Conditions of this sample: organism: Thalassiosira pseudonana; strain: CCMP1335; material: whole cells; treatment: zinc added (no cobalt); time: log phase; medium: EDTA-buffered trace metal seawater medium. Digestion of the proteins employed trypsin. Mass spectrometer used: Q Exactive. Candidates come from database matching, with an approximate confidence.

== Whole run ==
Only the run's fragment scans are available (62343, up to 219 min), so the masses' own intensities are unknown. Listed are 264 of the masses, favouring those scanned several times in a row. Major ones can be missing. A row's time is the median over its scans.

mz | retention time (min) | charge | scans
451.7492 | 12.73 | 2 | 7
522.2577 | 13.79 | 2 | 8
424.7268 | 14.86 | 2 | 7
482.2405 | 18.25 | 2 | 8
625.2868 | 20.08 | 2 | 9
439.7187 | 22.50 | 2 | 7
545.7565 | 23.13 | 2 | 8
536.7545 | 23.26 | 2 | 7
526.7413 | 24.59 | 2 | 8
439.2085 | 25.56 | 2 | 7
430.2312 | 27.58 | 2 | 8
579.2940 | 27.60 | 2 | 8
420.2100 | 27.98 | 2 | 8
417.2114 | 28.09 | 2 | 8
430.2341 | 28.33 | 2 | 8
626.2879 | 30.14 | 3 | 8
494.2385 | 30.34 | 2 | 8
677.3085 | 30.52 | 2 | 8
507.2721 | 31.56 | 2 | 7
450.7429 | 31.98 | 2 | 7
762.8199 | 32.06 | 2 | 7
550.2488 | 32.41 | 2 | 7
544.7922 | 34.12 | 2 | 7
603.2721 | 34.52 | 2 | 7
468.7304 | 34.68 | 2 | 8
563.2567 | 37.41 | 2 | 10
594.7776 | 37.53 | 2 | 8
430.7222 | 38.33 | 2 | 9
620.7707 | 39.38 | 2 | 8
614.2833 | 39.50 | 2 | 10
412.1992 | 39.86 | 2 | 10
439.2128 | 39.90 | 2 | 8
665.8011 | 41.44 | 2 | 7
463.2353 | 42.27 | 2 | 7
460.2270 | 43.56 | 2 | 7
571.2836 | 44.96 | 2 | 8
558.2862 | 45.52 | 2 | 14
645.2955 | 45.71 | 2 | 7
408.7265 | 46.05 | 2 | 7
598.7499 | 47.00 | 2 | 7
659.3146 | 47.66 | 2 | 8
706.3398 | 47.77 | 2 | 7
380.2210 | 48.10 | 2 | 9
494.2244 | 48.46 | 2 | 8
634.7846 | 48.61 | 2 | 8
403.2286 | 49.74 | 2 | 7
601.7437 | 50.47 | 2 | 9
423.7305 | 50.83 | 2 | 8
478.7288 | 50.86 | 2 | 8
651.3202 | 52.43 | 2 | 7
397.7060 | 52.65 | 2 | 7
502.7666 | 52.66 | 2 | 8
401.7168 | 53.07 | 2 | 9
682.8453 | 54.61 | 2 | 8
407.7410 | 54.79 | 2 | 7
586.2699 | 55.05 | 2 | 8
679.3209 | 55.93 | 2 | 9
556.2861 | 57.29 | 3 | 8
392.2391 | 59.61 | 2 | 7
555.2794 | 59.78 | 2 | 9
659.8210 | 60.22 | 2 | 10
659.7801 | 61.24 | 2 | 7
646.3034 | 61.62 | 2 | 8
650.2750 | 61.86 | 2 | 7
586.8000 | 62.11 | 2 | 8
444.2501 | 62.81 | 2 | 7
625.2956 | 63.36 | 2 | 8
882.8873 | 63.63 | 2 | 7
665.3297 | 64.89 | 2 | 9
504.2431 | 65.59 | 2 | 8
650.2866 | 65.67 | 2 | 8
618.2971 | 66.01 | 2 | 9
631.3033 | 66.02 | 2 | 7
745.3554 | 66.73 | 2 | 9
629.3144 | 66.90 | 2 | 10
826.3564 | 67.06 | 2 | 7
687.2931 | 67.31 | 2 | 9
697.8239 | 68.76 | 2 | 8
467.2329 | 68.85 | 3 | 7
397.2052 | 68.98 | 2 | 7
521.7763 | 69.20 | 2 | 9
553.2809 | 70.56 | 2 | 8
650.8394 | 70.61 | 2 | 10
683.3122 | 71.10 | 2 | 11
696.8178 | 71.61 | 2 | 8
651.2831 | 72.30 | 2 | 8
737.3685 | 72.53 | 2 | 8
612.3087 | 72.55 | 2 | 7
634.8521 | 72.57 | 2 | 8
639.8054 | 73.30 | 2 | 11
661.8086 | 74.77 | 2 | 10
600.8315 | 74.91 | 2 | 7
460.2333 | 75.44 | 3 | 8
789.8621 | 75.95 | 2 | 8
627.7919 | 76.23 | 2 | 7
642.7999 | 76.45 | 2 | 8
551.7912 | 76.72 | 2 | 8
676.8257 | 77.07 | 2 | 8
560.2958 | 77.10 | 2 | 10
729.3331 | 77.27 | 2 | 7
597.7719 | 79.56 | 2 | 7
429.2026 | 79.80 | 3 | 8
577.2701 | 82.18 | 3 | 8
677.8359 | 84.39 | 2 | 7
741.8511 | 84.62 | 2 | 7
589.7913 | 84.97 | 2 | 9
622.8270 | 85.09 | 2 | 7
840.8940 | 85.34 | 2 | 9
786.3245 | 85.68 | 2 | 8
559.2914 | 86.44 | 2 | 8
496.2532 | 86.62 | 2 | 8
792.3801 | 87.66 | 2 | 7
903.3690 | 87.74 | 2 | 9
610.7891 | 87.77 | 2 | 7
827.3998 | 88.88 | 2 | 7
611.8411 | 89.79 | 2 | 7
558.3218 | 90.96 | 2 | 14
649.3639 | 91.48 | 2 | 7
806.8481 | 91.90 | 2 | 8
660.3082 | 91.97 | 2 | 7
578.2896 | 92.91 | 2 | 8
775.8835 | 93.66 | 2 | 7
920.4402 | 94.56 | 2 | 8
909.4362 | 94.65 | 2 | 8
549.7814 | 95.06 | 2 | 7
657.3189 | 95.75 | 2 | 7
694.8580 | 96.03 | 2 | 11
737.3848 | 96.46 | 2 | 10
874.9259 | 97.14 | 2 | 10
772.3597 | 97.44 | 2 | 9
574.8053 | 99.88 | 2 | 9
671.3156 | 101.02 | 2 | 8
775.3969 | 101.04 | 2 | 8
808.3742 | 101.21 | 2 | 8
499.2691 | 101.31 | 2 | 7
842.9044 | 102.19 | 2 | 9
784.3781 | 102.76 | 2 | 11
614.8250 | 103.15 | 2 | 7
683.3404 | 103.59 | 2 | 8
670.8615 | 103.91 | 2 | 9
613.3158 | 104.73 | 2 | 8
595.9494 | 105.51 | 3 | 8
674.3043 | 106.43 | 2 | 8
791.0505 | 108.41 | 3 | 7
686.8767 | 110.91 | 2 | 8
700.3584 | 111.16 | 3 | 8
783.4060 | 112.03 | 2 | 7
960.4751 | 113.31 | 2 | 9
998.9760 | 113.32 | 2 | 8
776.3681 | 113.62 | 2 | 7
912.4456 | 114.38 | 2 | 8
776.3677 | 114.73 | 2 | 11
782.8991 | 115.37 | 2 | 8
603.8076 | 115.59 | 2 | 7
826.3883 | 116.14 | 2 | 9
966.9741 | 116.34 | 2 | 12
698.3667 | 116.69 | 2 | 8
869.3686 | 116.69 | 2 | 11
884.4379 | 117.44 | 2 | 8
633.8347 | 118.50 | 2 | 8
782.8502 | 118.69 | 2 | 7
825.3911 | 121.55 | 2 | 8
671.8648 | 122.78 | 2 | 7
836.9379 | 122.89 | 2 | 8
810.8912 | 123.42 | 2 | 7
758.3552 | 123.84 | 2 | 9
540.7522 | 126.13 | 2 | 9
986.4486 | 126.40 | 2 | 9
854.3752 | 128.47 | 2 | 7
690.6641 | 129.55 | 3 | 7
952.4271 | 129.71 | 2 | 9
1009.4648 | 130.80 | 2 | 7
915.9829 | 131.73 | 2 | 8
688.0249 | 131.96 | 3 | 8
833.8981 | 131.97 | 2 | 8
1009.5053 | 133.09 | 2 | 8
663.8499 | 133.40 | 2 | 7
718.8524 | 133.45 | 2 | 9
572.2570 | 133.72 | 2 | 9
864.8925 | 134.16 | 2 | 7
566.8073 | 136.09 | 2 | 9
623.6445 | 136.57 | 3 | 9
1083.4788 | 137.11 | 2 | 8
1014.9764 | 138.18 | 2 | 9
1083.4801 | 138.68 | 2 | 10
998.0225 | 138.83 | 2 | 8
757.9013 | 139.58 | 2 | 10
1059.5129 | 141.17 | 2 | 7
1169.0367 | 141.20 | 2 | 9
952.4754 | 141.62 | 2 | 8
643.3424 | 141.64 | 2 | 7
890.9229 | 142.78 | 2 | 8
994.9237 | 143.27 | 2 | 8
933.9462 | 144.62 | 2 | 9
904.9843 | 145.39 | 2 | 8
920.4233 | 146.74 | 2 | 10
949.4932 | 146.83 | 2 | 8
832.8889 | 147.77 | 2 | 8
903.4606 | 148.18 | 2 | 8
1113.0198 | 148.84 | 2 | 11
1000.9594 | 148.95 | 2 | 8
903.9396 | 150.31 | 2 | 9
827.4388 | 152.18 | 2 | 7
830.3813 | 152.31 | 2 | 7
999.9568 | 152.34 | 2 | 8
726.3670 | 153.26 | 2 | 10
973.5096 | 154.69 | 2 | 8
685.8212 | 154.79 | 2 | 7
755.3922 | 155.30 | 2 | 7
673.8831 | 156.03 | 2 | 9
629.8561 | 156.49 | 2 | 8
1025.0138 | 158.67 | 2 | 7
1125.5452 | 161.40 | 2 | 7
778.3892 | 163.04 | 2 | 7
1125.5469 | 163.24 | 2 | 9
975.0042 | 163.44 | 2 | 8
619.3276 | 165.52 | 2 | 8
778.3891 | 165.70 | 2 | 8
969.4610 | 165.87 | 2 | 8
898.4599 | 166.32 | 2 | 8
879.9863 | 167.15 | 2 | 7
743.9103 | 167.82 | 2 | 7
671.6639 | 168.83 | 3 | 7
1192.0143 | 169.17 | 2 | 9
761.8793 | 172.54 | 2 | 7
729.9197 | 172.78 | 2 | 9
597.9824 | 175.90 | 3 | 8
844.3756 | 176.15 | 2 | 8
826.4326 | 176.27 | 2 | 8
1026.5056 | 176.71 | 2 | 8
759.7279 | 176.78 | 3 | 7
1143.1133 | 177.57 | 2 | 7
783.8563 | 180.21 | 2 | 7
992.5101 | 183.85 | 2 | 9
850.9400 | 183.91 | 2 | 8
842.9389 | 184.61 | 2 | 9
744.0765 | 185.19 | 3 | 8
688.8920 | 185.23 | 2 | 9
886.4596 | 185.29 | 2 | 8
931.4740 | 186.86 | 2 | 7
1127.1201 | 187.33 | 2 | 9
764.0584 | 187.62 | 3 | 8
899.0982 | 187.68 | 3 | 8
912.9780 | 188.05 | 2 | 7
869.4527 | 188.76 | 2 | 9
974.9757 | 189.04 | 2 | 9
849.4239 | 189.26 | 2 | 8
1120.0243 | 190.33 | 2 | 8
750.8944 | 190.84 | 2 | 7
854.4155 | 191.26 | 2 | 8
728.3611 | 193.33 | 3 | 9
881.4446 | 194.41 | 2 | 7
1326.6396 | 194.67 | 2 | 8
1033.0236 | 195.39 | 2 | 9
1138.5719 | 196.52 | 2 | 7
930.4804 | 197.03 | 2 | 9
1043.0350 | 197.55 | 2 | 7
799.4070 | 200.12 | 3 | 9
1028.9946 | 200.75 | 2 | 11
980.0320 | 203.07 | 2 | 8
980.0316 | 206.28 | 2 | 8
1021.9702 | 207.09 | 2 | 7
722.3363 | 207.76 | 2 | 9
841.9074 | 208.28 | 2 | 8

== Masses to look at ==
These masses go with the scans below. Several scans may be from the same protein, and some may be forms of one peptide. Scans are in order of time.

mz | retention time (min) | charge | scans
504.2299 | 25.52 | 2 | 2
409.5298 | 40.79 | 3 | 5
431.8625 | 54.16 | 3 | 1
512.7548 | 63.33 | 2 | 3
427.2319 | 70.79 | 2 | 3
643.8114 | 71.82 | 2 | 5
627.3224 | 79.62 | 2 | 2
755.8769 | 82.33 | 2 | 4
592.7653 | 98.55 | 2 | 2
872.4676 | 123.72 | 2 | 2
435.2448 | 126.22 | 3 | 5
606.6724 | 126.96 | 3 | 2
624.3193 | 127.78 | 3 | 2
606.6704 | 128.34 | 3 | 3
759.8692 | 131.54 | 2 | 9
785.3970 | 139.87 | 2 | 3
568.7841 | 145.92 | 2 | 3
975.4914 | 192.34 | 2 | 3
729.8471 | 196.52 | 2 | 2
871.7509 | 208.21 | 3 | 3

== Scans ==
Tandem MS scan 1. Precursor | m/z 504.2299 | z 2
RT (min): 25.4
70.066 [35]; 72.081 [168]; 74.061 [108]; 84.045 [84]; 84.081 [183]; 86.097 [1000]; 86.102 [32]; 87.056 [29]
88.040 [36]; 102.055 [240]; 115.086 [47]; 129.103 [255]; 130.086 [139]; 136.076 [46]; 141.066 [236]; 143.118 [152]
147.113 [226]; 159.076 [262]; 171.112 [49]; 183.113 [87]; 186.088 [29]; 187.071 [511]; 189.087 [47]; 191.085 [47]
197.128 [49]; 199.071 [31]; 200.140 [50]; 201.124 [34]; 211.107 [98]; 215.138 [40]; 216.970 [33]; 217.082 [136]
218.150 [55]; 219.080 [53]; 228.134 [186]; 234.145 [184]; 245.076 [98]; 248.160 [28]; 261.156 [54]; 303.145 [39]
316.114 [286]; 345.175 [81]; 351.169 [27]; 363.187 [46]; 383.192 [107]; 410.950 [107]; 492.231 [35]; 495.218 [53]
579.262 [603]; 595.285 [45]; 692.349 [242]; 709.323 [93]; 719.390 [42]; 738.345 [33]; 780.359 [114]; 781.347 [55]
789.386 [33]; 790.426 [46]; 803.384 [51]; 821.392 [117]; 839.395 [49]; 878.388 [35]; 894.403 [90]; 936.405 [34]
What it could be:
  ADEISEESK [almost certain]
Peak labels:
70.066 [35] "unassigned"; 72.081 [168] "unassigned"; 74.061 [108] "unassigned"; 84.045 [84] "imm(E-18)"; 84.081 [183] "imm(K-17)"; 86.097 [1000] "imm(L/I)"; 86.102 [32] "unassigned"; 87.056 [29] "unassigned"
88.040 [36] "imm(D)"; 102.055 [240] "imm(E)"; 115.086 [47] "unassigned"; 129.103 [255] "y1-18"; 130.086 [139] "y1-17"; 136.076 [46] "unassigned"; 141.066 [236] "unassigned"; 143.118 [152] "unassigned"
147.113 [226] "y1"; 159.076 [262] "a2"; 171.112 [49] "unassigned"; 183.113 [87] "IS-18 internal"; 186.088 [29] "unassigned"; 187.071 [511] "b2"; 189.087 [47] "SE-28 internal"; 191.085 [47] "unassigned"
197.128 [49] "unassigned"; 199.071 [31] "SE-18 internal"; 200.140 [50] "unassigned"; 201.124 [34] "IS internal"; 211.107 [98] "unassigned"; 215.138 [40] "unassigned"; 216.970 [33] "unassigned"; 217.082 [136] "SE internal"
218.150 [55] "unassigned"; 219.080 [53] "unassigned"; 228.134 [186] "unassigned"; 234.145 [184] "y2"; 245.076 [98] "DE internal"; 248.160 [28] "unassigned"; 261.156 [54] "unassigned"; 303.145 [39] "unassigned"
316.114 [286] "b3"; 345.175 [81] "y3-18"; 351.169 [27] "unassigned"; 363.187 [46] "y3"; 383.192 [107] "unassigned"; 410.950 [107] "unassigned"; 492.231 [35] "y4"; 495.218 [53] "unassigned"
579.262 [603] "y5"; 595.285 [45] "unassigned"; 692.349 [242] "y6"; 709.323 [93] "unassigned"; 719.390 [42] "unassigned"; 738.345 [33] "unassigned"; 780.359 [114] "unassigned"; 781.347 [55] "unassigned"
789.386 [33] "unassigned"; 790.426 [46] "unassigned"; 803.384 [51] "y7-18"; 821.392 [117] "y7"; 839.395 [49] "unassigned"; 878.388 [35] "unassigned"; 894.403 [90] "unassigned"; 936.405 [34] "unassigned"

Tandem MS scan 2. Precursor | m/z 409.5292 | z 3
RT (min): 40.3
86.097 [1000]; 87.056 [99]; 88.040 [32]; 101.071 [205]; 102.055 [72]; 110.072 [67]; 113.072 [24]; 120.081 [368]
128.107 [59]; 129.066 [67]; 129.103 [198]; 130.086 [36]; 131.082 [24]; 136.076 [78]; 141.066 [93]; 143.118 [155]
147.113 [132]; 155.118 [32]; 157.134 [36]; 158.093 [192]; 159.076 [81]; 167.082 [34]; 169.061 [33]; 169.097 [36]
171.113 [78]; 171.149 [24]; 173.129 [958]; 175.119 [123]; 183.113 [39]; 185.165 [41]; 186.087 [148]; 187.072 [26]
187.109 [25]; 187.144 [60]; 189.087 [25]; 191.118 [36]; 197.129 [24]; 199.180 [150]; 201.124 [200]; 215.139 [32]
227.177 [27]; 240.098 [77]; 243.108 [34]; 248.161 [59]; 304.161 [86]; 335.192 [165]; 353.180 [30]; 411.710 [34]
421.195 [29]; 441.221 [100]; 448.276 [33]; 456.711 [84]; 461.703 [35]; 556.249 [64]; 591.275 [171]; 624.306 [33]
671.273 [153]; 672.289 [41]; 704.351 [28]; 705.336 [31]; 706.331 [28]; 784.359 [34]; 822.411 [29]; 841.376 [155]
What it could be:
  TVNAGLDDHER [almost certain]
Peak labels:
86.097 [1000] "imm(L/I)"; 87.056 [99] "imm(N)"; 88.040 [32] "imm(D)"; 101.071 [205] "AG-28 internal"; 102.055 [72] "imm(E)"; 110.072 [67] "imm(H)"; 113.072 [24] "unassigned"; 120.081 [368] "unassigned"
128.107 [59] "unassigned"; 129.066 [67] "AG internal"; 129.103 [198] "unassigned"; 130.086 [36] "unassigned"; 131.082 [24] "unassigned"; 136.076 [78] "unassigned"; 141.066 [93] "unassigned"; 143.118 [155] "GL-28 internal"
147.113 [132] "unassigned"; 155.118 [32] "unassigned"; 157.134 [36] "unassigned"; 158.093 [192] "y1-17"; 159.076 [81] "unassigned"; 167.082 [34] "unassigned"; 169.061 [33] "unassigned"; 169.097 [36] "unassigned"
171.113 [78] "GL internal"; 171.149 [24] "unassigned"; 173.129 [958] "a2"; 175.119 [123] "y1"; 183.113 [39] "b2-18"; 185.165 [41] "unassigned"; 186.087 [148] "NA internal"; 187.072 [26] "unassigned"
187.109 [25] "unassigned"; 187.144 [60] "unassigned"; 189.087 [25] "unassigned"; 191.118 [36] "unassigned"; 197.129 [24] "unassigned"; 199.180 [150] "unassigned"; 201.124 [200] "b2"; 215.139 [32] "unassigned"
227.177 [27] "unassigned"; 240.098 [77] "unassigned"; 243.108 [34] "NAG internal"; 248.161 [59] "unassigned"; 304.161 [86] "y2"; 335.192 [165] "unassigned"; 353.180 [30] "unassigned"; 411.710 [34] "unassigned"
421.195 [29] "y7^2+"; 441.221 [100] "y3"; 448.276 [33] "unassigned"; 456.711 [84] "y8^2+"; 461.703 [35] "unassigned"; 556.249 [64] "y4"; 591.275 [171] "unassigned"; 624.306 [33] "unassigned"
671.273 [153] "y5"; 672.289 [41] "unassigned"; 704.351 [28] "unassigned"; 705.336 [31] "unassigned"; 706.331 [28] "unassigned"; 784.359 [34] "y6"; 822.411 [29] "unassigned"; 841.376 [155] "y7"

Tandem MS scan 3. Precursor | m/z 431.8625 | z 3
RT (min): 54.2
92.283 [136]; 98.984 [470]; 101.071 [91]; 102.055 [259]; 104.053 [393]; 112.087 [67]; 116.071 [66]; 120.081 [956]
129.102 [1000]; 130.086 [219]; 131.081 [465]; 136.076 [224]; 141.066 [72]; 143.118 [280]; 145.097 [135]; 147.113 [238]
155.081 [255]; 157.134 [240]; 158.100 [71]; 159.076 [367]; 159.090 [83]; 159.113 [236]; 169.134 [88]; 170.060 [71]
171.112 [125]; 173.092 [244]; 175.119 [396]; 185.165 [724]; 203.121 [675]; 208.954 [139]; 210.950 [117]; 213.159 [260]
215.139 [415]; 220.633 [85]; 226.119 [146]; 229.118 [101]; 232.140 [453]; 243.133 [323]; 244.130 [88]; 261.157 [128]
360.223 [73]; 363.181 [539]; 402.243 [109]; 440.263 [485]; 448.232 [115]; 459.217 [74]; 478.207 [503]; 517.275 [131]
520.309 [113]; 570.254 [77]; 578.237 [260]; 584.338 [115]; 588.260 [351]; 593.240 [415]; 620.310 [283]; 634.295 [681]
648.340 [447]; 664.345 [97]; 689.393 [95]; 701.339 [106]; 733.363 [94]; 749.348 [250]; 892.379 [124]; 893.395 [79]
What it could be:
  TGDKGELDDMGR [almost certain]
Peak labels:
92.283 [136] "unassigned"; 98.984 [470] "unassigned"; 101.071 [91] "unassigned"; 102.055 [259] "imm(E)"; 104.053 [393] "imm(M)"; 112.087 [67] "imm(R-17)"; 116.071 [66] "unassigned"; 120.081 [956] "unassigned"
129.102 [1000] "unassigned"; 130.086 [219] "unassigned"; 131.081 [465] "a2"; 136.076 [224] "unassigned"; 141.066 [72] "b2-18"; 143.118 [280] "unassigned"; 145.097 [135] "unassigned"; 147.113 [238] "unassigned"
155.081 [255] "unassigned"; 157.134 [240] "unassigned"; 158.100 [71] "unassigned"; 159.076 [367] "b2"; 159.090 [83] "unassigned"; 159.113 [236] "unassigned"; 169.134 [88] "unassigned"; 170.060 [71] "unassigned"
171.112 [125] "unassigned"; 173.092 [244] "unassigned"; 175.119 [396] "y1"; 185.165 [724] "unassigned"; 203.121 [675] "unassigned"; 208.954 [139] "unassigned"; 210.950 [117] "unassigned"; 213.159 [260] "unassigned"
215.139 [415] "unassigned"; 220.633 [85] "unassigned"; 226.119 [146] "unassigned"; 229.118 [101] "unassigned"; 232.140 [453] "y2"; 243.133 [323] "unassigned"; 244.130 [88] "unassigned"; 261.157 [128] "unassigned"
360.223 [73] "unassigned"; 363.181 [539] "y3"; 402.243 [109] "unassigned"; 440.263 [485] "unassigned"; 448.232 [115] "unassigned"; 459.217 [74] "b5"; 478.207 [503] "y4"; 517.275 [131] "unassigned"
520.309 [113] "unassigned"; 570.254 [77] "b6-18"; 578.237 [260] "unassigned"; 584.338 [115] "unassigned"; 588.260 [351] "b6"; 593.240 [415] "y5"; 620.310 [283] "unassigned"; 634.295 [681] "unassigned"
648.340 [447] "unassigned"; 664.345 [97] "unassigned"; 689.393 [95] "unassigned"; 701.339 [106] "b7"; 733.363 [94] "unassigned"; 749.348 [250] "unassigned"; 892.379 [124] "y8"; 893.395 [79] "unassigned"

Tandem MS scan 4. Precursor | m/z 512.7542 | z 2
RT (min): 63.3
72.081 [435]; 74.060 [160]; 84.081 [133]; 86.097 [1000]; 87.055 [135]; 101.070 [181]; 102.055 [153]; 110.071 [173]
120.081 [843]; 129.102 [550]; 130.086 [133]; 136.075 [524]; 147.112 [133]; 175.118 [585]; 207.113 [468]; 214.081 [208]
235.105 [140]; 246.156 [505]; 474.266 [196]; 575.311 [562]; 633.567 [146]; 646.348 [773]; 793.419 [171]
What it could be: none found

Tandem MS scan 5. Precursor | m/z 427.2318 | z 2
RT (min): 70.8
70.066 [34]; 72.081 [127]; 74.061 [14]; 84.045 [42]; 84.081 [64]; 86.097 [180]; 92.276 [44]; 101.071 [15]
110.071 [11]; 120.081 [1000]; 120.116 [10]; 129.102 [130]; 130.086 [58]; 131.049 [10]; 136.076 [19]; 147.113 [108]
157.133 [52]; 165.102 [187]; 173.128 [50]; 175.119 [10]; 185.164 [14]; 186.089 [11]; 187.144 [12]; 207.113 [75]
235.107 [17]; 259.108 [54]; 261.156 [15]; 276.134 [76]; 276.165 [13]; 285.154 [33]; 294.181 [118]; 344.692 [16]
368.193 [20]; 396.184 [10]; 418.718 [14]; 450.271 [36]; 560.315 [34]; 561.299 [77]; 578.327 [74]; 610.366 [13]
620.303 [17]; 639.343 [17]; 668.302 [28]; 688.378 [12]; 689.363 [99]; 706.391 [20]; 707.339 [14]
What it could be:
  FQQGVFK [almost certain]
Peak labels:
70.066 [34] "unassigned"; 72.081 [127] "imm(V)"; 74.061 [14] "unassigned"; 84.045 [42] "imm(Q-17)"; 84.081 [64] "imm(K-17)"; 86.097 [180] "unassigned"; 92.276 [44] "unassigned"; 101.071 [15] "imm(Q)"
110.071 [11] "unassigned"; 120.081 [1000] "imm(F)"; 120.116 [10] "unassigned"; 129.102 [130] "y1-18"; 130.086 [58] "y1-17"; 131.049 [10] "unassigned"; 136.076 [19] "unassigned"; 147.113 [108] "y1"
157.133 [52] "unassigned"; 165.102 [187] "unassigned"; 173.128 [50] "unassigned"; 175.119 [10] "unassigned"; 185.164 [14] "unassigned"; 186.089 [11] "QG internal"; 187.144 [12] "unassigned"; 207.113 [75] "unassigned"
235.107 [17] "unassigned"; 259.108 [54] "b2-17"; 261.156 [15] "unassigned"; 276.134 [76] "b2"; 276.165 [13] "unassigned"; 285.154 [33] "QGV internal"; 294.181 [118] "y2"; 344.692 [16] "unassigned"
368.193 [20] "unassigned"; 396.184 [10] "unassigned"; 418.718 [14] "precursor-17^2+"; 450.271 [36] "y4"; 560.315 [34] "unassigned"; 561.299 [77] "y5-17"; 578.327 [74] "y5"; 610.366 [13] "unassigned"
620.303 [17] "unassigned"; 639.343 [17] "unassigned"; 668.302 [28] "unassigned"; 688.378 [12] "unassigned"; 689.363 [99] "y6-17"; 706.391 [20] "y6"; 707.339 [14] "unassigned"

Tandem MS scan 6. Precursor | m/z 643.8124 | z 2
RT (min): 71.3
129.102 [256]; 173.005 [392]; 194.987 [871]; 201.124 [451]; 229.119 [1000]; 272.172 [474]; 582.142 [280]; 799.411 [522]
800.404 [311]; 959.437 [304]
What it could be:
  VEVC(cam)PNELGNR [highly likely]
Peak labels:
129.102 [256] "unassigned"; 173.005 [392] "unassigned"; 194.987 [871] "unassigned"; 201.124 [451] "a2"; 229.119 [1000] "b2"; 272.172 [474] "unassigned"; 582.142 [280] "unassigned"; 799.411 [522] "y7"
800.404 [311] "unassigned"; 959.437 [304] "y8"

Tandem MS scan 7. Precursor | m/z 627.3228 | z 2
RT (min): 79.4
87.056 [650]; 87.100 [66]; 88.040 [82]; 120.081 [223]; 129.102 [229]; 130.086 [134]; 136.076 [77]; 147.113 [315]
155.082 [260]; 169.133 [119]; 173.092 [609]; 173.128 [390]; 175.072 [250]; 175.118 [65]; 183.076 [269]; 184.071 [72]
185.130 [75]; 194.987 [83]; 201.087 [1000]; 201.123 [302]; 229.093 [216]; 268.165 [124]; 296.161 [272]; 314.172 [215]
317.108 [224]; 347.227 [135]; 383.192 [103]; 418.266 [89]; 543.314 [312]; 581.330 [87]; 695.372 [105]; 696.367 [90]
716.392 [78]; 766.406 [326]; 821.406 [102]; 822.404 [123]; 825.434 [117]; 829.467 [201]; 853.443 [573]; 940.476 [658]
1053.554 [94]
What it could be:
  EALSSANYASIK [almost certain]
Peak labels:
87.056 [650] "imm(N)"; 87.100 [66] "unassigned"; 88.040 [82] "unassigned"; 120.081 [223] "unassigned"; 129.102 [229] "y1-18"; 130.086 [134] "y1-17"; 136.076 [77] "imm(Y)"; 147.113 [315] "y1"
155.082 [260] "unassigned"; 169.133 [119] "unassigned"; 173.092 [609] "a2"; 173.128 [390] "LS-28 internal"; 175.072 [250] "SS internal"; 175.118 [65] "unassigned"; 183.076 [269] "b2-18"; 184.071 [72] "unassigned"
185.130 [75] "AL internal"; 194.987 [83] "unassigned"; 201.087 [1000] "b2"; 201.123 [302] "LS internal"; 229.093 [216] "unassigned"; 268.165 [124] "unassigned"; 296.161 [272] "b3-18"; 314.172 [215] "b3"
317.108 [224] "unassigned"; 347.227 [135] "y3"; 383.192 [103] "b4-18"; 418.266 [89] "y4"; 543.314 [312] "unassigned"; 581.330 [87] "y5"; 695.372 [105] "y6"; 696.367 [90] "unassigned"
716.392 [78] "unassigned"; 766.406 [326] "y7"; 821.406 [102] "unassigned"; 822.404 [123] "unassigned"; 825.434 [117] "unassigned"; 829.467 [201] "unassigned"; 853.443 [573] "y8"; 940.476 [658] "y9"
1053.554 [94] "y10"

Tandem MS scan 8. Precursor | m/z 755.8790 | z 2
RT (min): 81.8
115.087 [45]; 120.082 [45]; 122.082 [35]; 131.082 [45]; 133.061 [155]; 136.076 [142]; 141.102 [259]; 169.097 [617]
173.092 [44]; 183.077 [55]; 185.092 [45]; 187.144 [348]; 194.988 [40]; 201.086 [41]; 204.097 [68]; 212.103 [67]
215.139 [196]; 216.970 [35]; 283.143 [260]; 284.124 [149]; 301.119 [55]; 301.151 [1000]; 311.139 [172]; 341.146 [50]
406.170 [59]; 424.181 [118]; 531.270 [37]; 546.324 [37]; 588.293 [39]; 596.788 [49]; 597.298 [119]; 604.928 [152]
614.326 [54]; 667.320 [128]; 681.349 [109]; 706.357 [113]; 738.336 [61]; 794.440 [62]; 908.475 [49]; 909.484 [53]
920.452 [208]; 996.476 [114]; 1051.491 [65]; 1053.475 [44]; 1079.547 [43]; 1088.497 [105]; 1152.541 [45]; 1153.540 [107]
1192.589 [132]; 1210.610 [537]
What it could be:
  TLTEVHLNSTNPAN [almost certain]
Peak labels:
115.087 [45] "unassigned"; 120.082 [45] "unassigned"; 122.082 [35] "unassigned"; 131.082 [45] "unassigned"; 133.061 [155] "y1"; 136.076 [142] "unassigned"; 141.102 [259] "PA-28 internal"; 169.097 [617] "PA internal"
173.092 [44] "unassigned"; 183.077 [55] "unassigned"; 185.092 [45] "unassigned"; 187.144 [348] "a2"; 194.988 [40] "unassigned"; 201.086 [41] "unassigned"; 204.097 [68] "y2"; 212.103 [67] "NP internal"
215.139 [196] "b2"; 216.970 [35] "unassigned"; 283.143 [260] "y3-18"; 284.124 [149] "y3-17"; 301.119 [55] "unassigned"; 301.151 [1000] "y3"; 311.139 [172] "unassigned"; 341.146 [50] "unassigned"
406.170 [59] "unassigned"; 424.181 [118] "unassigned"; 531.270 [37] "unassigned"; 546.324 [37] "unassigned"; 588.293 [39] "unassigned"; 596.788 [49] "unassigned"; 597.298 [119] "b11-17^2+"; 604.928 [152] "unassigned"
614.326 [54] "unassigned"; 667.320 [128] "unassigned"; 681.349 [109] "b6"; 706.357 [113] "unassigned"; 738.336 [61] "unassigned"; 794.440 [62] "b7"; 908.475 [49] "b8"; 909.484 [53] "b8 M+1"
920.452 [208] "unassigned"; 996.476 [114] "unassigned"; 1051.491 [65] "unassigned"; 1053.475 [44] "unassigned"; 1079.547 [43] "b10-17"; 1088.497 [105] "unassigned"; 1152.541 [45] "unassigned"; 1153.540 [107] "unassigned"
1192.589 [132] "b11-18"; 1210.610 [537] "b11"

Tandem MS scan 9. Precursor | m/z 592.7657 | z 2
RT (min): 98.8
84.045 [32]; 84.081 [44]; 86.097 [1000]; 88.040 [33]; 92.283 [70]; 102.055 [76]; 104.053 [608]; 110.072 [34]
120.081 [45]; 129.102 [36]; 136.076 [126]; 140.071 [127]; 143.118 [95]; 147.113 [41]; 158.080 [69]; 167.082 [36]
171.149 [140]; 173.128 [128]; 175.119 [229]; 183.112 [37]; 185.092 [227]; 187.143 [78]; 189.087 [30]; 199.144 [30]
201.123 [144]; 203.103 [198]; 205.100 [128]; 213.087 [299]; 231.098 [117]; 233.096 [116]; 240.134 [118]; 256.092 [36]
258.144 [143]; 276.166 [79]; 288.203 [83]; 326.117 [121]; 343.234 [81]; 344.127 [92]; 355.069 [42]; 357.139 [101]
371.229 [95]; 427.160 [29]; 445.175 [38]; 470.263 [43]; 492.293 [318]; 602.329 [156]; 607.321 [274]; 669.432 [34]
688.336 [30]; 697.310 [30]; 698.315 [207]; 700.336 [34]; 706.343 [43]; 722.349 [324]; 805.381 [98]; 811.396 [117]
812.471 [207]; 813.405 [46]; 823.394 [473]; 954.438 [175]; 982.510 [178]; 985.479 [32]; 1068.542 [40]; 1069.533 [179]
What it could be:
  ETMTDDGFLR [almost certain]
Peak labels:
84.045 [32] "imm(E-18)"; 84.081 [44] "unassigned"; 86.097 [1000] "imm(L/I)"; 88.040 [33] "imm(D)"; 92.283 [70] "unassigned"; 102.055 [76] "a1"; 104.053 [608] "imm(M)"; 110.072 [34] "unassigned"
120.081 [45] "imm(F)"; 129.102 [36] "unassigned"; 136.076 [126] "unassigned"; 140.071 [127] "unassigned"; 143.118 [95] "unassigned"; 147.113 [41] "unassigned"; 158.080 [69] "unassigned"; 167.082 [36] "unassigned"
171.149 [140] "unassigned"; 173.128 [128] "unassigned"; 175.119 [229] "y1"; 183.112 [37] "unassigned"; 185.092 [227] "unassigned"; 187.143 [78] "unassigned"; 189.087 [30] "unassigned"; 199.144 [30] "unassigned"
201.123 [144] "unassigned"; 203.103 [198] "a2"; 205.100 [128] "TM-28 internal"; 213.087 [299] "b2-18"; 231.098 [117] "b2"; 233.096 [116] "TM internal"; 240.134 [118] "unassigned"; 256.092 [36] "unassigned"
258.144 [143] "unassigned"; 276.166 [79] "unassigned"; 288.203 [83] "y2"; 326.117 [121] "unassigned"; 343.234 [81] "unassigned"; 344.127 [92] "b3-18"; 355.069 [42] "unassigned"; 357.139 [101] "unassigned"
371.229 [95] "unassigned"; 427.160 [29] "unassigned"; 445.175 [38] "b4-18"; 470.263 [43] "unassigned"; 492.293 [318] "y4"; 602.329 [156] "unassigned"; 607.321 [274] "y5"; 669.432 [34] "unassigned"
688.336 [30] "unassigned"; 697.310 [30] "unassigned"; 698.315 [207] "unassigned"; 700.336 [34] "unassigned"; 706.343 [43] "unassigned"; 722.349 [324] "y6"; 805.381 [98] "y7-18"; 811.396 [117] "unassigned"
812.471 [207] "unassigned"; 813.405 [46] "unassigned"; 823.394 [473] "y7"; 954.438 [175] "y8"; 982.510 [178] "unassigned"; 985.479 [32] "unassigned"; 1068.542 [40] "unassigned"; 1069.533 [179] "unassigned"

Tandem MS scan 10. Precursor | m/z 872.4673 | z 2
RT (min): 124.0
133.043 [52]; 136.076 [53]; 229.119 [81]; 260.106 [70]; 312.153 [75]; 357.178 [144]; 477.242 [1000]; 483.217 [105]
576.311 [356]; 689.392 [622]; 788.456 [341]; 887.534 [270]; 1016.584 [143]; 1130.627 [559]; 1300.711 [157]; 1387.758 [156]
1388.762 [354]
What it could be:
  LDQSGINEVVLVGGSTR [almost certain]
Peak labels:
133.043 [52] "unassigned"; 136.076 [53] "unassigned"; 229.119 [81] "b2"; 260.106 [70] "unassigned"; 312.153 [75] "unassigned"; 357.178 [144] "b3"; 477.242 [1000] "y5"; 483.217 [105] "b5-18"
576.311 [356] "y6"; 689.392 [622] "y7"; 788.456 [341] "y8"; 887.534 [270] "y9"; 1016.584 [143] "y10"; 1130.627 [559] "y11"; 1300.711 [157] "y13"; 1387.758 [156] "y14"
1388.762 [354] "unassigned"

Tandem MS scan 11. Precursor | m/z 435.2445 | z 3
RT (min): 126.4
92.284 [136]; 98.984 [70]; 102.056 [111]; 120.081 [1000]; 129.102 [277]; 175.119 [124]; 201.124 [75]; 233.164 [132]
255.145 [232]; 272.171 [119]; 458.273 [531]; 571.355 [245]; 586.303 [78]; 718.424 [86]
What it could be:
  C(cam)KPTVFLSVPR [almost certain]
Peak labels:
92.284 [136] "unassigned"; 98.984 [70] "unassigned"; 102.056 [111] "unassigned"; 120.081 [1000] "imm(F)"; 129.102 [277] "unassigned"; 175.119 [124] "y1"; 201.124 [75] "TV internal"; 233.164 [132] "unassigned"
255.145 [232] "y2-17"; 272.171 [119] "y2"; 458.273 [531] "y4"; 571.355 [245] "y5"; 586.303 [78] "b5"; 718.424 [86] "y6"

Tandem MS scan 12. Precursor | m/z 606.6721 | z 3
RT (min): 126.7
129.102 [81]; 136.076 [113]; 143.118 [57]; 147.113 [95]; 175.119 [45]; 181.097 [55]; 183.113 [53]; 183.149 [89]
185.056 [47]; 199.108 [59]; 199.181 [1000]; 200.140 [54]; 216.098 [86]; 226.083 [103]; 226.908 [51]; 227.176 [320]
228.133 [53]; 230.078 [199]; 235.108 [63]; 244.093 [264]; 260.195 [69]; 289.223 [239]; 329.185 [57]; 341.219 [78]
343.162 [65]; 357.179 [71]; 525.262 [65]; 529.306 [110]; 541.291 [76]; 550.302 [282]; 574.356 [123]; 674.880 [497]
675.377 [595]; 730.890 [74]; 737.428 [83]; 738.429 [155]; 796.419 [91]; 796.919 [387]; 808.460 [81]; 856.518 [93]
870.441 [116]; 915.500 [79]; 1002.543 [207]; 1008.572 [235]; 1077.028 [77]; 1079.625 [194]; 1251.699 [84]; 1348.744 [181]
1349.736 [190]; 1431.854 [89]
What it could be:
  IINEPTAASLAYGLDK(me)K [highly likely]
Peak labels:
129.102 [81] "y1-18"; 136.076 [113] "imm(Y)"; 143.118 [57] "unassigned"; 147.113 [95] "y1"; 175.119 [45] "unassigned"; 181.097 [55] "PT-18 internal"; 183.113 [53] "unassigned"; 183.149 [89] "unassigned"
185.056 [47] "unassigned"; 199.108 [59] "PT internal"; 199.181 [1000] "a2"; 200.140 [54] "IN-28 internal"; 216.098 [86] "NE-28 internal"; 226.083 [103] "NE-18 internal"; 226.908 [51] "unassigned"; 227.176 [320] "b2"
228.133 [53] "IN internal"; 230.078 [199] "unassigned"; 235.108 [63] "AY internal"; 244.093 [264] "NE internal"; 260.195 [69] "unassigned"; 289.223 [239] "y2"; 329.185 [57] "unassigned"; 341.219 [78] "b3"
343.162 [65] "unassigned"; 357.179 [71] "INE internal"; 525.262 [65] "unassigned"; 529.306 [110] "unassigned"; 541.291 [76] "unassigned"; 550.302 [282] "unassigned"; 574.356 [123] "y5"; 674.880 [497] "y13^2+"
675.377 [595] "y13^2+ M+1"; 730.890 [74] "y14-17^2+"; 737.428 [83] "y6"; 738.429 [155] "unassigned"; 796.419 [91] "y15^2+"; 796.919 [387] "unassigned"; 808.460 [81] "y7"; 856.518 [93] "unassigned"
870.441 [116] "unassigned"; 915.500 [79] "unassigned"; 1002.543 [207] "unassigned"; 1008.572 [235] "y9"; 1077.028 [77] "unassigned"; 1079.625 [194] "y10"; 1251.699 [84] "y12"; 1348.744 [181] "y13"
1349.736 [190] "y13 M+1"; 1431.854 [89] "unassigned"

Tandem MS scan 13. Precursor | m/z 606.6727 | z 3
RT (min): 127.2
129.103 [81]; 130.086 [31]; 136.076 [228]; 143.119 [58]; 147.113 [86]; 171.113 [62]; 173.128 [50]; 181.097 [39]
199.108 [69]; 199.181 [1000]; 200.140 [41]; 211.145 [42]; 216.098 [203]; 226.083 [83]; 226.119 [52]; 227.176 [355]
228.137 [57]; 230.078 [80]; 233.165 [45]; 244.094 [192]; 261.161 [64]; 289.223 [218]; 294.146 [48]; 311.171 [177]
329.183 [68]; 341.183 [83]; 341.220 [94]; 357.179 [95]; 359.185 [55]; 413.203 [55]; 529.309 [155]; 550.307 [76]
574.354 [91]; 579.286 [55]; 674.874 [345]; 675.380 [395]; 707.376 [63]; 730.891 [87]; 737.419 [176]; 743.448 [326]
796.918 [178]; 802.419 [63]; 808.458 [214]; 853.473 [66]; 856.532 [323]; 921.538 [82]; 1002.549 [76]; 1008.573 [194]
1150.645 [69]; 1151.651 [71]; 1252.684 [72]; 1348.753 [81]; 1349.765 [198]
Same precursor as scan 12. Shared peaks include that scan's y1, y2, y5, y6, y7, y9, y13 and y13^2+.
What it could be:
  IINEPTAASLAYGLDK(me)K [highly likely]
Peak labels:
129.103 [81] "y1-18"; 130.086 [31] "y1-17"; 136.076 [228] "imm(Y)"; 143.119 [58] "GL-28 internal"; 147.113 [86] "y1"; 171.113 [62] "GL internal"; 173.128 [50] "unassigned"; 181.097 [39] "PT-18 internal"
199.108 [69] "PT internal"; 199.181 [1000] "a2"; 200.140 [41] "IN-28 internal"; 211.145 [42] "unassigned"; 216.098 [203] "NE-28 internal"; 226.083 [83] "NE-18 internal"; 226.119 [52] "unassigned"; 227.176 [355] "b2"
228.137 [57] "IN internal"; 230.078 [80] "unassigned"; 233.165 [45] "unassigned"; 244.094 [192] "NE internal"; 261.161 [64] "unassigned"; 289.223 [218] "y2"; 294.146 [48] "unassigned"; 311.171 [177] "unassigned"
329.183 [68] "unassigned"; 341.183 [83] "PTAA internal"; 341.220 [94] "b3"; 357.179 [95] "INE internal"; 359.185 [55] "unassigned"; 413.203 [55] "unassigned"; 529.309 [155] "unassigned"; 550.307 [76] "unassigned"
574.354 [91] "y5"; 579.286 [55] "unassigned"; 674.874 [345] "y13^2+"; 675.380 [395] "y13^2+ M+1"; 707.376 [63] "unassigned"; 730.891 [87] "y14-17^2+"; 737.419 [176] "y6"; 743.448 [326] "unassigned"
796.918 [178] "unassigned"; 802.419 [63] "unassigned"; 808.458 [214] "y7"; 853.473 [66] "unassigned"; 856.532 [323] "unassigned"; 921.538 [82] "y8"; 1002.549 [76] "unassigned"; 1008.573 [194] "y9"
1150.645 [69] "y11"; 1151.651 [71] "y11 M+1"; 1252.684 [72] "unassigned"; 1348.753 [81] "y13"; 1349.765 [198] "unassigned"

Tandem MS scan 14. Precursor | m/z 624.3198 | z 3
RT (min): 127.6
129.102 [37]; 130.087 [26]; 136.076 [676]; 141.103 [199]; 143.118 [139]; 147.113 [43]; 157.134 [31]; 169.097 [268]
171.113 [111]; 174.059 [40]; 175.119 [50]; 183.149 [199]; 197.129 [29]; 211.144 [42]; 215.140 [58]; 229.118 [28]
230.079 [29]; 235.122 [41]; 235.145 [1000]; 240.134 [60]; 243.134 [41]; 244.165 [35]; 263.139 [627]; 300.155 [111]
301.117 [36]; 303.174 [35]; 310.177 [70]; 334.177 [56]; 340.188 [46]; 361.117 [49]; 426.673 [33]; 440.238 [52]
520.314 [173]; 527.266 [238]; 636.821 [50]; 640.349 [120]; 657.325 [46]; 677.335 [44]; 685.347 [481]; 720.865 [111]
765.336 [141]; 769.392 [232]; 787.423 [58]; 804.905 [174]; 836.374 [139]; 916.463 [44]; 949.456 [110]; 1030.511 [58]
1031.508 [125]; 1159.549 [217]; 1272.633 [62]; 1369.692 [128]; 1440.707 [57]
What it could be:
  YVAPAPIENEFISHQR [almost certain]
Peak labels:
129.102 [37] "unassigned"; 130.087 [26] "unassigned"; 136.076 [676] "imm(Y)"; 141.103 [199] "AP-28 internal"; 143.118 [139] "VA-28 internal"; 147.113 [43] "unassigned"; 157.134 [31] "unassigned"; 169.097 [268] "AP internal"
171.113 [111] "VA internal"; 174.059 [40] "unassigned"; 175.119 [50] "y1"; 183.149 [199] "PI-28 internal"; 197.129 [29] "unassigned"; 211.144 [42] "PI internal"; 215.140 [58] "IE-28 internal"; 229.118 [28] "unassigned"
230.079 [29] "unassigned"; 235.122 [41] "unassigned"; 235.145 [1000] "a2"; 240.134 [60] "APA internal"; 243.134 [41] "IE internal"; 244.165 [35] "unassigned"; 263.139 [627] "b2"; 300.155 [111] "unassigned"
301.117 [36] "unassigned"; 303.174 [35] "y2"; 310.177 [70] "unassigned"; 334.177 [56] "b3"; 340.188 [46] "PIE internal"; 361.117 [49] "unassigned"; 426.673 [33] "unassigned"; 440.238 [52] "y3"
520.314 [173] "unassigned"; 527.266 [238] "y4"; 636.821 [50] "y10^2+"; 640.349 [120] "y5"; 657.325 [46] "unassigned"; 677.335 [44] "unassigned"; 685.347 [481] "y11^2+"; 720.865 [111] "y12^2+"
765.336 [141] "unassigned"; 769.392 [232] "y13^2+"; 787.423 [58] "y6"; 804.905 [174] "y14^2+"; 836.374 [139] "unassigned"; 916.463 [44] "y7"; 949.456 [110] "unassigned"; 1030.511 [58] "y8"
1031.508 [125] "unassigned"; 1159.549 [217] "y9"; 1272.633 [62] "y10"; 1369.692 [128] "y11"; 1440.707 [57] "unassigned"

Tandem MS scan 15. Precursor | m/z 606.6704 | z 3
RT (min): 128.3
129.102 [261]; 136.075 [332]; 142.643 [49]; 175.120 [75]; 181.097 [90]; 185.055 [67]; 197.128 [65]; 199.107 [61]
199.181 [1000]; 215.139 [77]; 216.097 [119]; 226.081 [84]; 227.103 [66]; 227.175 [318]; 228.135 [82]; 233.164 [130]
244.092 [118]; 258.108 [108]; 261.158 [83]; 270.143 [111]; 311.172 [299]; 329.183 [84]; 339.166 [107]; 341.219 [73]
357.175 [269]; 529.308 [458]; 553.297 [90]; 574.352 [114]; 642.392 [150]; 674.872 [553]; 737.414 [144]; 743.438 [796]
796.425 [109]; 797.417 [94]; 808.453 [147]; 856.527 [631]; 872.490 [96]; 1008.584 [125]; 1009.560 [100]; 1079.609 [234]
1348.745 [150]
What it could be: unknown

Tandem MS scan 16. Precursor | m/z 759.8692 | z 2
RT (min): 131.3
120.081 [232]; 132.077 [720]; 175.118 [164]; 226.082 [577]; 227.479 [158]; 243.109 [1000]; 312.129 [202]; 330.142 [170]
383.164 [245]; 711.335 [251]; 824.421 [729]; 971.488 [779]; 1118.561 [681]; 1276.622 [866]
What it could be:
  NQSAFFLYSNATR [almost certain]
Peak labels:
120.081 [232] "imm(F)"; 132.077 [720] "unassigned"; 175.118 [164] "y1"; 226.082 [577] "b2-17"; 227.479 [158] "unassigned"; 243.109 [1000] "b2"; 312.129 [202] "b3-18"; 330.142 [170] "b3"
383.164 [245] "b4-18"; 711.335 [251] "y6"; 824.421 [729] "y7"; 971.488 [779] "y8"; 1118.561 [681] "y9"; 1276.622 [866] "y11"

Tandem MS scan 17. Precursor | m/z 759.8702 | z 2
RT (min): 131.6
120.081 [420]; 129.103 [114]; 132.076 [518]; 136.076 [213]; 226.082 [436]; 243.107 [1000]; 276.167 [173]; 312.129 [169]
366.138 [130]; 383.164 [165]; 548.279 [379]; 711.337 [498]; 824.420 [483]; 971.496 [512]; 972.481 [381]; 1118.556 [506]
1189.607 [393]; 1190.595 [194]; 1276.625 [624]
The same precursor as scan 16 and at about the same time. Recurring here: that scan's b2, y6, y7, y8, y9 and y11.
What it could be:
  NQSAFFLYSNATR [almost certain]
Peak labels:
120.081 [420] "imm(F)"; 129.103 [114] "unassigned"; 132.076 [518] "unassigned"; 136.076 [213] "imm(Y)"; 226.082 [436] "b2-17"; 243.107 [1000] "b2"; 276.167 [173] "y2"; 312.129 [169] "b3-18"
366.138 [130] "unassigned"; 383.164 [165] "b4-18"; 548.279 [379] "y5"; 711.337 [498] "y6"; 824.420 [483] "y7"; 971.496 [512] "y8"; 972.481 [381] "unassigned"; 1118.556 [506] "y9"
1189.607 [393] "y10"; 1190.595 [194] "unassigned"; 1276.625 [624] "y11"

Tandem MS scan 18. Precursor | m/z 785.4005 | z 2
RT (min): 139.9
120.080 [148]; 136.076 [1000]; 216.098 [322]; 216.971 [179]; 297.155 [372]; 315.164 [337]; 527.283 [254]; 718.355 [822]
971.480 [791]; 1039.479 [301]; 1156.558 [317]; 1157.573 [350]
What it could be:
  QSVVNAENTFFSVK [highly likely]
Peak labels:
120.080 [148] "imm(F)"; 136.076 [1000] "unassigned"; 216.098 [322] "b2"; 216.971 [179] "unassigned"; 297.155 [372] "b3-18"; 315.164 [337] "b3"; 527.283 [254] "unassigned"; 718.355 [822] "unassigned"
971.480 [791] "y8"; 1039.479 [301] "unassigned"; 1156.558 [317] "y10"; 1157.573 [350] "unassigned"

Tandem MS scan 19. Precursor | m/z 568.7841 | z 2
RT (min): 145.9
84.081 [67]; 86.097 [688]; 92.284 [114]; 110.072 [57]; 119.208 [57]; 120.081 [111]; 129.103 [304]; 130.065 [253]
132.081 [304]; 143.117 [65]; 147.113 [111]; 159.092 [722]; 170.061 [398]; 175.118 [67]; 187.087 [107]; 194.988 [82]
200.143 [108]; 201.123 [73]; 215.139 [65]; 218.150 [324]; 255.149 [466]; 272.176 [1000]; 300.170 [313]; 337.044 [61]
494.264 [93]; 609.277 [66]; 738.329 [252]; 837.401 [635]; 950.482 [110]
What it could be:
  WLVEDFEAK [almost certain]
Peak labels:
84.081 [67] "imm(K-17)"; 86.097 [688] "imm(L/I)"; 92.284 [114] "unassigned"; 110.072 [57] "unassigned"; 119.208 [57] "unassigned"; 120.081 [111] "imm(F)"; 129.103 [304] "y1-18"; 130.065 [253] "unassigned"
132.081 [304] "unassigned"; 143.117 [65] "unassigned"; 147.113 [111] "y1"; 159.092 [722] "imm(W)"; 170.061 [398] "unassigned"; 175.118 [67] "unassigned"; 187.087 [107] "unassigned"; 194.988 [82] "unassigned"
200.143 [108] "unassigned"; 201.123 [73] "y2-17"; 215.139 [65] "unassigned"; 218.150 [324] "y2"; 255.149 [466] "unassigned"; 272.176 [1000] "a2"; 300.170 [313] "b2"; 337.044 [61] "unassigned"
494.264 [93] "y4"; 609.277 [66] "unassigned"; 738.329 [252] "y6"; 837.401 [635] "y7"; 950.482 [110] "y8"

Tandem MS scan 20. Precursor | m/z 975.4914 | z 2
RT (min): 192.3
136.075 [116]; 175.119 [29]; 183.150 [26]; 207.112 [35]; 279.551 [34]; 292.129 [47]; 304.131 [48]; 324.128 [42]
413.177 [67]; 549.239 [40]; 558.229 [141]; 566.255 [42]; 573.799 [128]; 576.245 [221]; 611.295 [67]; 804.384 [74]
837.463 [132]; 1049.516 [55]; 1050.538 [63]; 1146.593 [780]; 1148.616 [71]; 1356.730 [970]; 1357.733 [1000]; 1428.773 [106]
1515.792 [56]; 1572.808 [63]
What it could be:
  YAGSGSAPLPPDLLSWYR [highly likely]
Peak labels:
136.075 [116] "imm(Y)"; 175.119 [29] "y1"; 183.150 [26] "unassigned"; 207.112 [35] "a2"; 279.551 [34] "unassigned"; 292.129 [47] "b3"; 304.131 [48] "unassigned"; 324.128 [42] "unassigned"
413.177 [67] "unassigned"; 549.239 [40] "unassigned"; 558.229 [141] "unassigned"; 566.255 [42] "unassigned"; 573.799 [128] "y9^2+"; 576.245 [221] "b7-18"; 611.295 [67] "y4"; 804.384 [74] "b9"
837.463 [132] "y6"; 1049.516 [55] "unassigned"; 1050.538 [63] "unassigned"; 1146.593 [780] "y9"; 1148.616 [71] "unassigned"; 1356.730 [970] "y11"; 1357.733 [1000] "y11 M+1"; 1428.773 [106] "unassigned"
1515.792 [56] "unassigned"; 1572.808 [63] "unassigned"

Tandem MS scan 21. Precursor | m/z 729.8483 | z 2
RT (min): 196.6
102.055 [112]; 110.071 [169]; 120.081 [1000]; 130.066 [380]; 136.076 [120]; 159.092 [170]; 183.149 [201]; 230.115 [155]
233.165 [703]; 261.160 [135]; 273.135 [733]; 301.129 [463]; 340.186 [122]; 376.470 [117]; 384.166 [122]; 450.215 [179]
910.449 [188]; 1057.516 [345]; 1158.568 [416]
What it could be:
  NWTFAEFLSESK [highly likely]
Peak labels:
102.055 [112] "imm(E)"; 110.071 [169] "unassigned"; 120.081 [1000] "imm(F)"; 130.066 [380] "unassigned"; 136.076 [120] "unassigned"; 159.092 [170] "imm(W)"; 183.149 [201] "unassigned"; 230.115 [155] "unassigned"
233.165 [703] "FL-28 internal"; 261.160 [135] "FL internal"; 273.135 [733] "a2"; 301.129 [463] "b2"; 340.186 [122] "unassigned"; 376.470 [117] "unassigned"; 384.166 [122] "b3-18"; 450.215 [179] "y4"
910.449 [188] "y8"; 1057.516 [345] "y9"; 1158.568 [416] "y10"

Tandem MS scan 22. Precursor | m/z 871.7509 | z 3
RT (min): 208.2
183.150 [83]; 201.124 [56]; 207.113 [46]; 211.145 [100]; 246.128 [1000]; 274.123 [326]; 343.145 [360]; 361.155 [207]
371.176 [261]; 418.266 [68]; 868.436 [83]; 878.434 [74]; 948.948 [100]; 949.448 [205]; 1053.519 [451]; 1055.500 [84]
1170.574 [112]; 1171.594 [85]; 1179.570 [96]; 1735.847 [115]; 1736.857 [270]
What it could be:
  C(cam)ISFPLC(cam)PVGLDYDKWEDLTGK [about even]
Peak labels:
183.150 [83] "PL-28 internal"; 201.124 [56] "y4-17^2+"; 207.113 [46] "unassigned"; 211.145 [100] "PL internal"; 246.128 [1000] "a2"; 274.123 [326] "b2"; 343.145 [360] "b3-18"; 361.155 [207] "b3"
371.176 [261] "PLC(cam) internal"; 418.266 [68] "y4"; 868.436 [83] "y15^2+"; 878.434 [74] "unassigned"; 948.948 [100] "unassigned"; 949.448 [205] "unassigned"; 1053.519 [451] "y18^2+"; 1055.500 [84] "unassigned"
1170.574 [112] "y20^2+"; 1171.594 [85] "unassigned"; 1179.570 [96] "unassigned"; 1735.847 [115] "y15"; 1736.857 [270] "unassigned"

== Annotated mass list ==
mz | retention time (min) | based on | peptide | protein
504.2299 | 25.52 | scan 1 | ADEISEESK | dnaK
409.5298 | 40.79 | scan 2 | TVNAGLDDHER | AMP-dependent synthetase/ligase domain-containing protein (B8CDL6)
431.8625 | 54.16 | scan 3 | TGDKGELDDMGR | AMP-dependent synthetase/ligase domain-containing protein (B8CDL6)
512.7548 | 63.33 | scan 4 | unassigned | -
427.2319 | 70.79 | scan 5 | FQQGVFK | AMP-dependent synthetase/ligase domain-containing protein (B8CDL6)
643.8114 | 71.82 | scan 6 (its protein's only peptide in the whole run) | VEVC(cam)PNELGNR | BIP3 (rests on one peptide)
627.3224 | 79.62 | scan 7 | EALSSANYASIK | dnaK
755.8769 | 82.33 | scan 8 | TLTEVHLNSTNPAN | dnaK
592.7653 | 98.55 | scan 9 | ETMTDDGFLR | AMP-dependent synthetase/ligase domain-containing protein (B8CDL6)
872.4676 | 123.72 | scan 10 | LDQSGINEVVLVGGSTR | dnaK
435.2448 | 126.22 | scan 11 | C(cam)KPTVFLSVPR | AMP-dependent synthetase/ligase domain-containing protein (B8CDL6)
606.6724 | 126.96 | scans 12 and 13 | IINEPTAASLAYGLDK(me)K | dnaK
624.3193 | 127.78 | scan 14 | YVAPAPIENEFISHQR | AMP-dependent synthetase/ligase domain-containing protein (B8CDL6)
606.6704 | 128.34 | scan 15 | unassigned | -
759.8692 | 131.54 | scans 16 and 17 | NQSAFFLYSNATR | HMG box domain-containing protein (B8LC25)
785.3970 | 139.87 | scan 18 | QSVVNAENTFFSVK | dnaK
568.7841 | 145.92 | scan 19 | WLVEDFEAK | dnaK
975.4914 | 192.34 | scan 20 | YAGSGSAPLPPDLLSWYR | AMP-dependent synthetase/ligase domain-containing protein (B8CDL6)
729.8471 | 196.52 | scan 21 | NWTFAEFLSESK | AMP-dependent synthetase/ligase domain-containing protein (B8CDL6)
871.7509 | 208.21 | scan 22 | C(cam)ISFPLC(cam)PVGLDYDKWEDLTGK (uncertain) | AMP-dependent synthetase/ligase domain-containing protein (B8CDL6), if the peptide is right

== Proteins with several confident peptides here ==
- Scans 1, 7, 8, 10, 12, 13, 18 and 19: 7 peptides of Chaperone protein dnaK (dnaK, A0T0X1, Thalassiosira pseudonana). These scans cover residues 57-70, 77-85, 168-184, 234-242, 324-340, 570-581 and 589-602 of its 602 residues.
- Scans 2, 3, 5, 9, 11, 14, 20 and 21: 8 peptides of AMP-dependent synthetase/ligase domain-containing protein (THAPSDRAFT_25042, B8CDL6, Thalassiosira pseudonana). These scans cover residues 44-55, 263-273, 278-284, 319-336, 405-426, 444-459 and 505-515 of its 567 residues. Scan 22 may belong here too.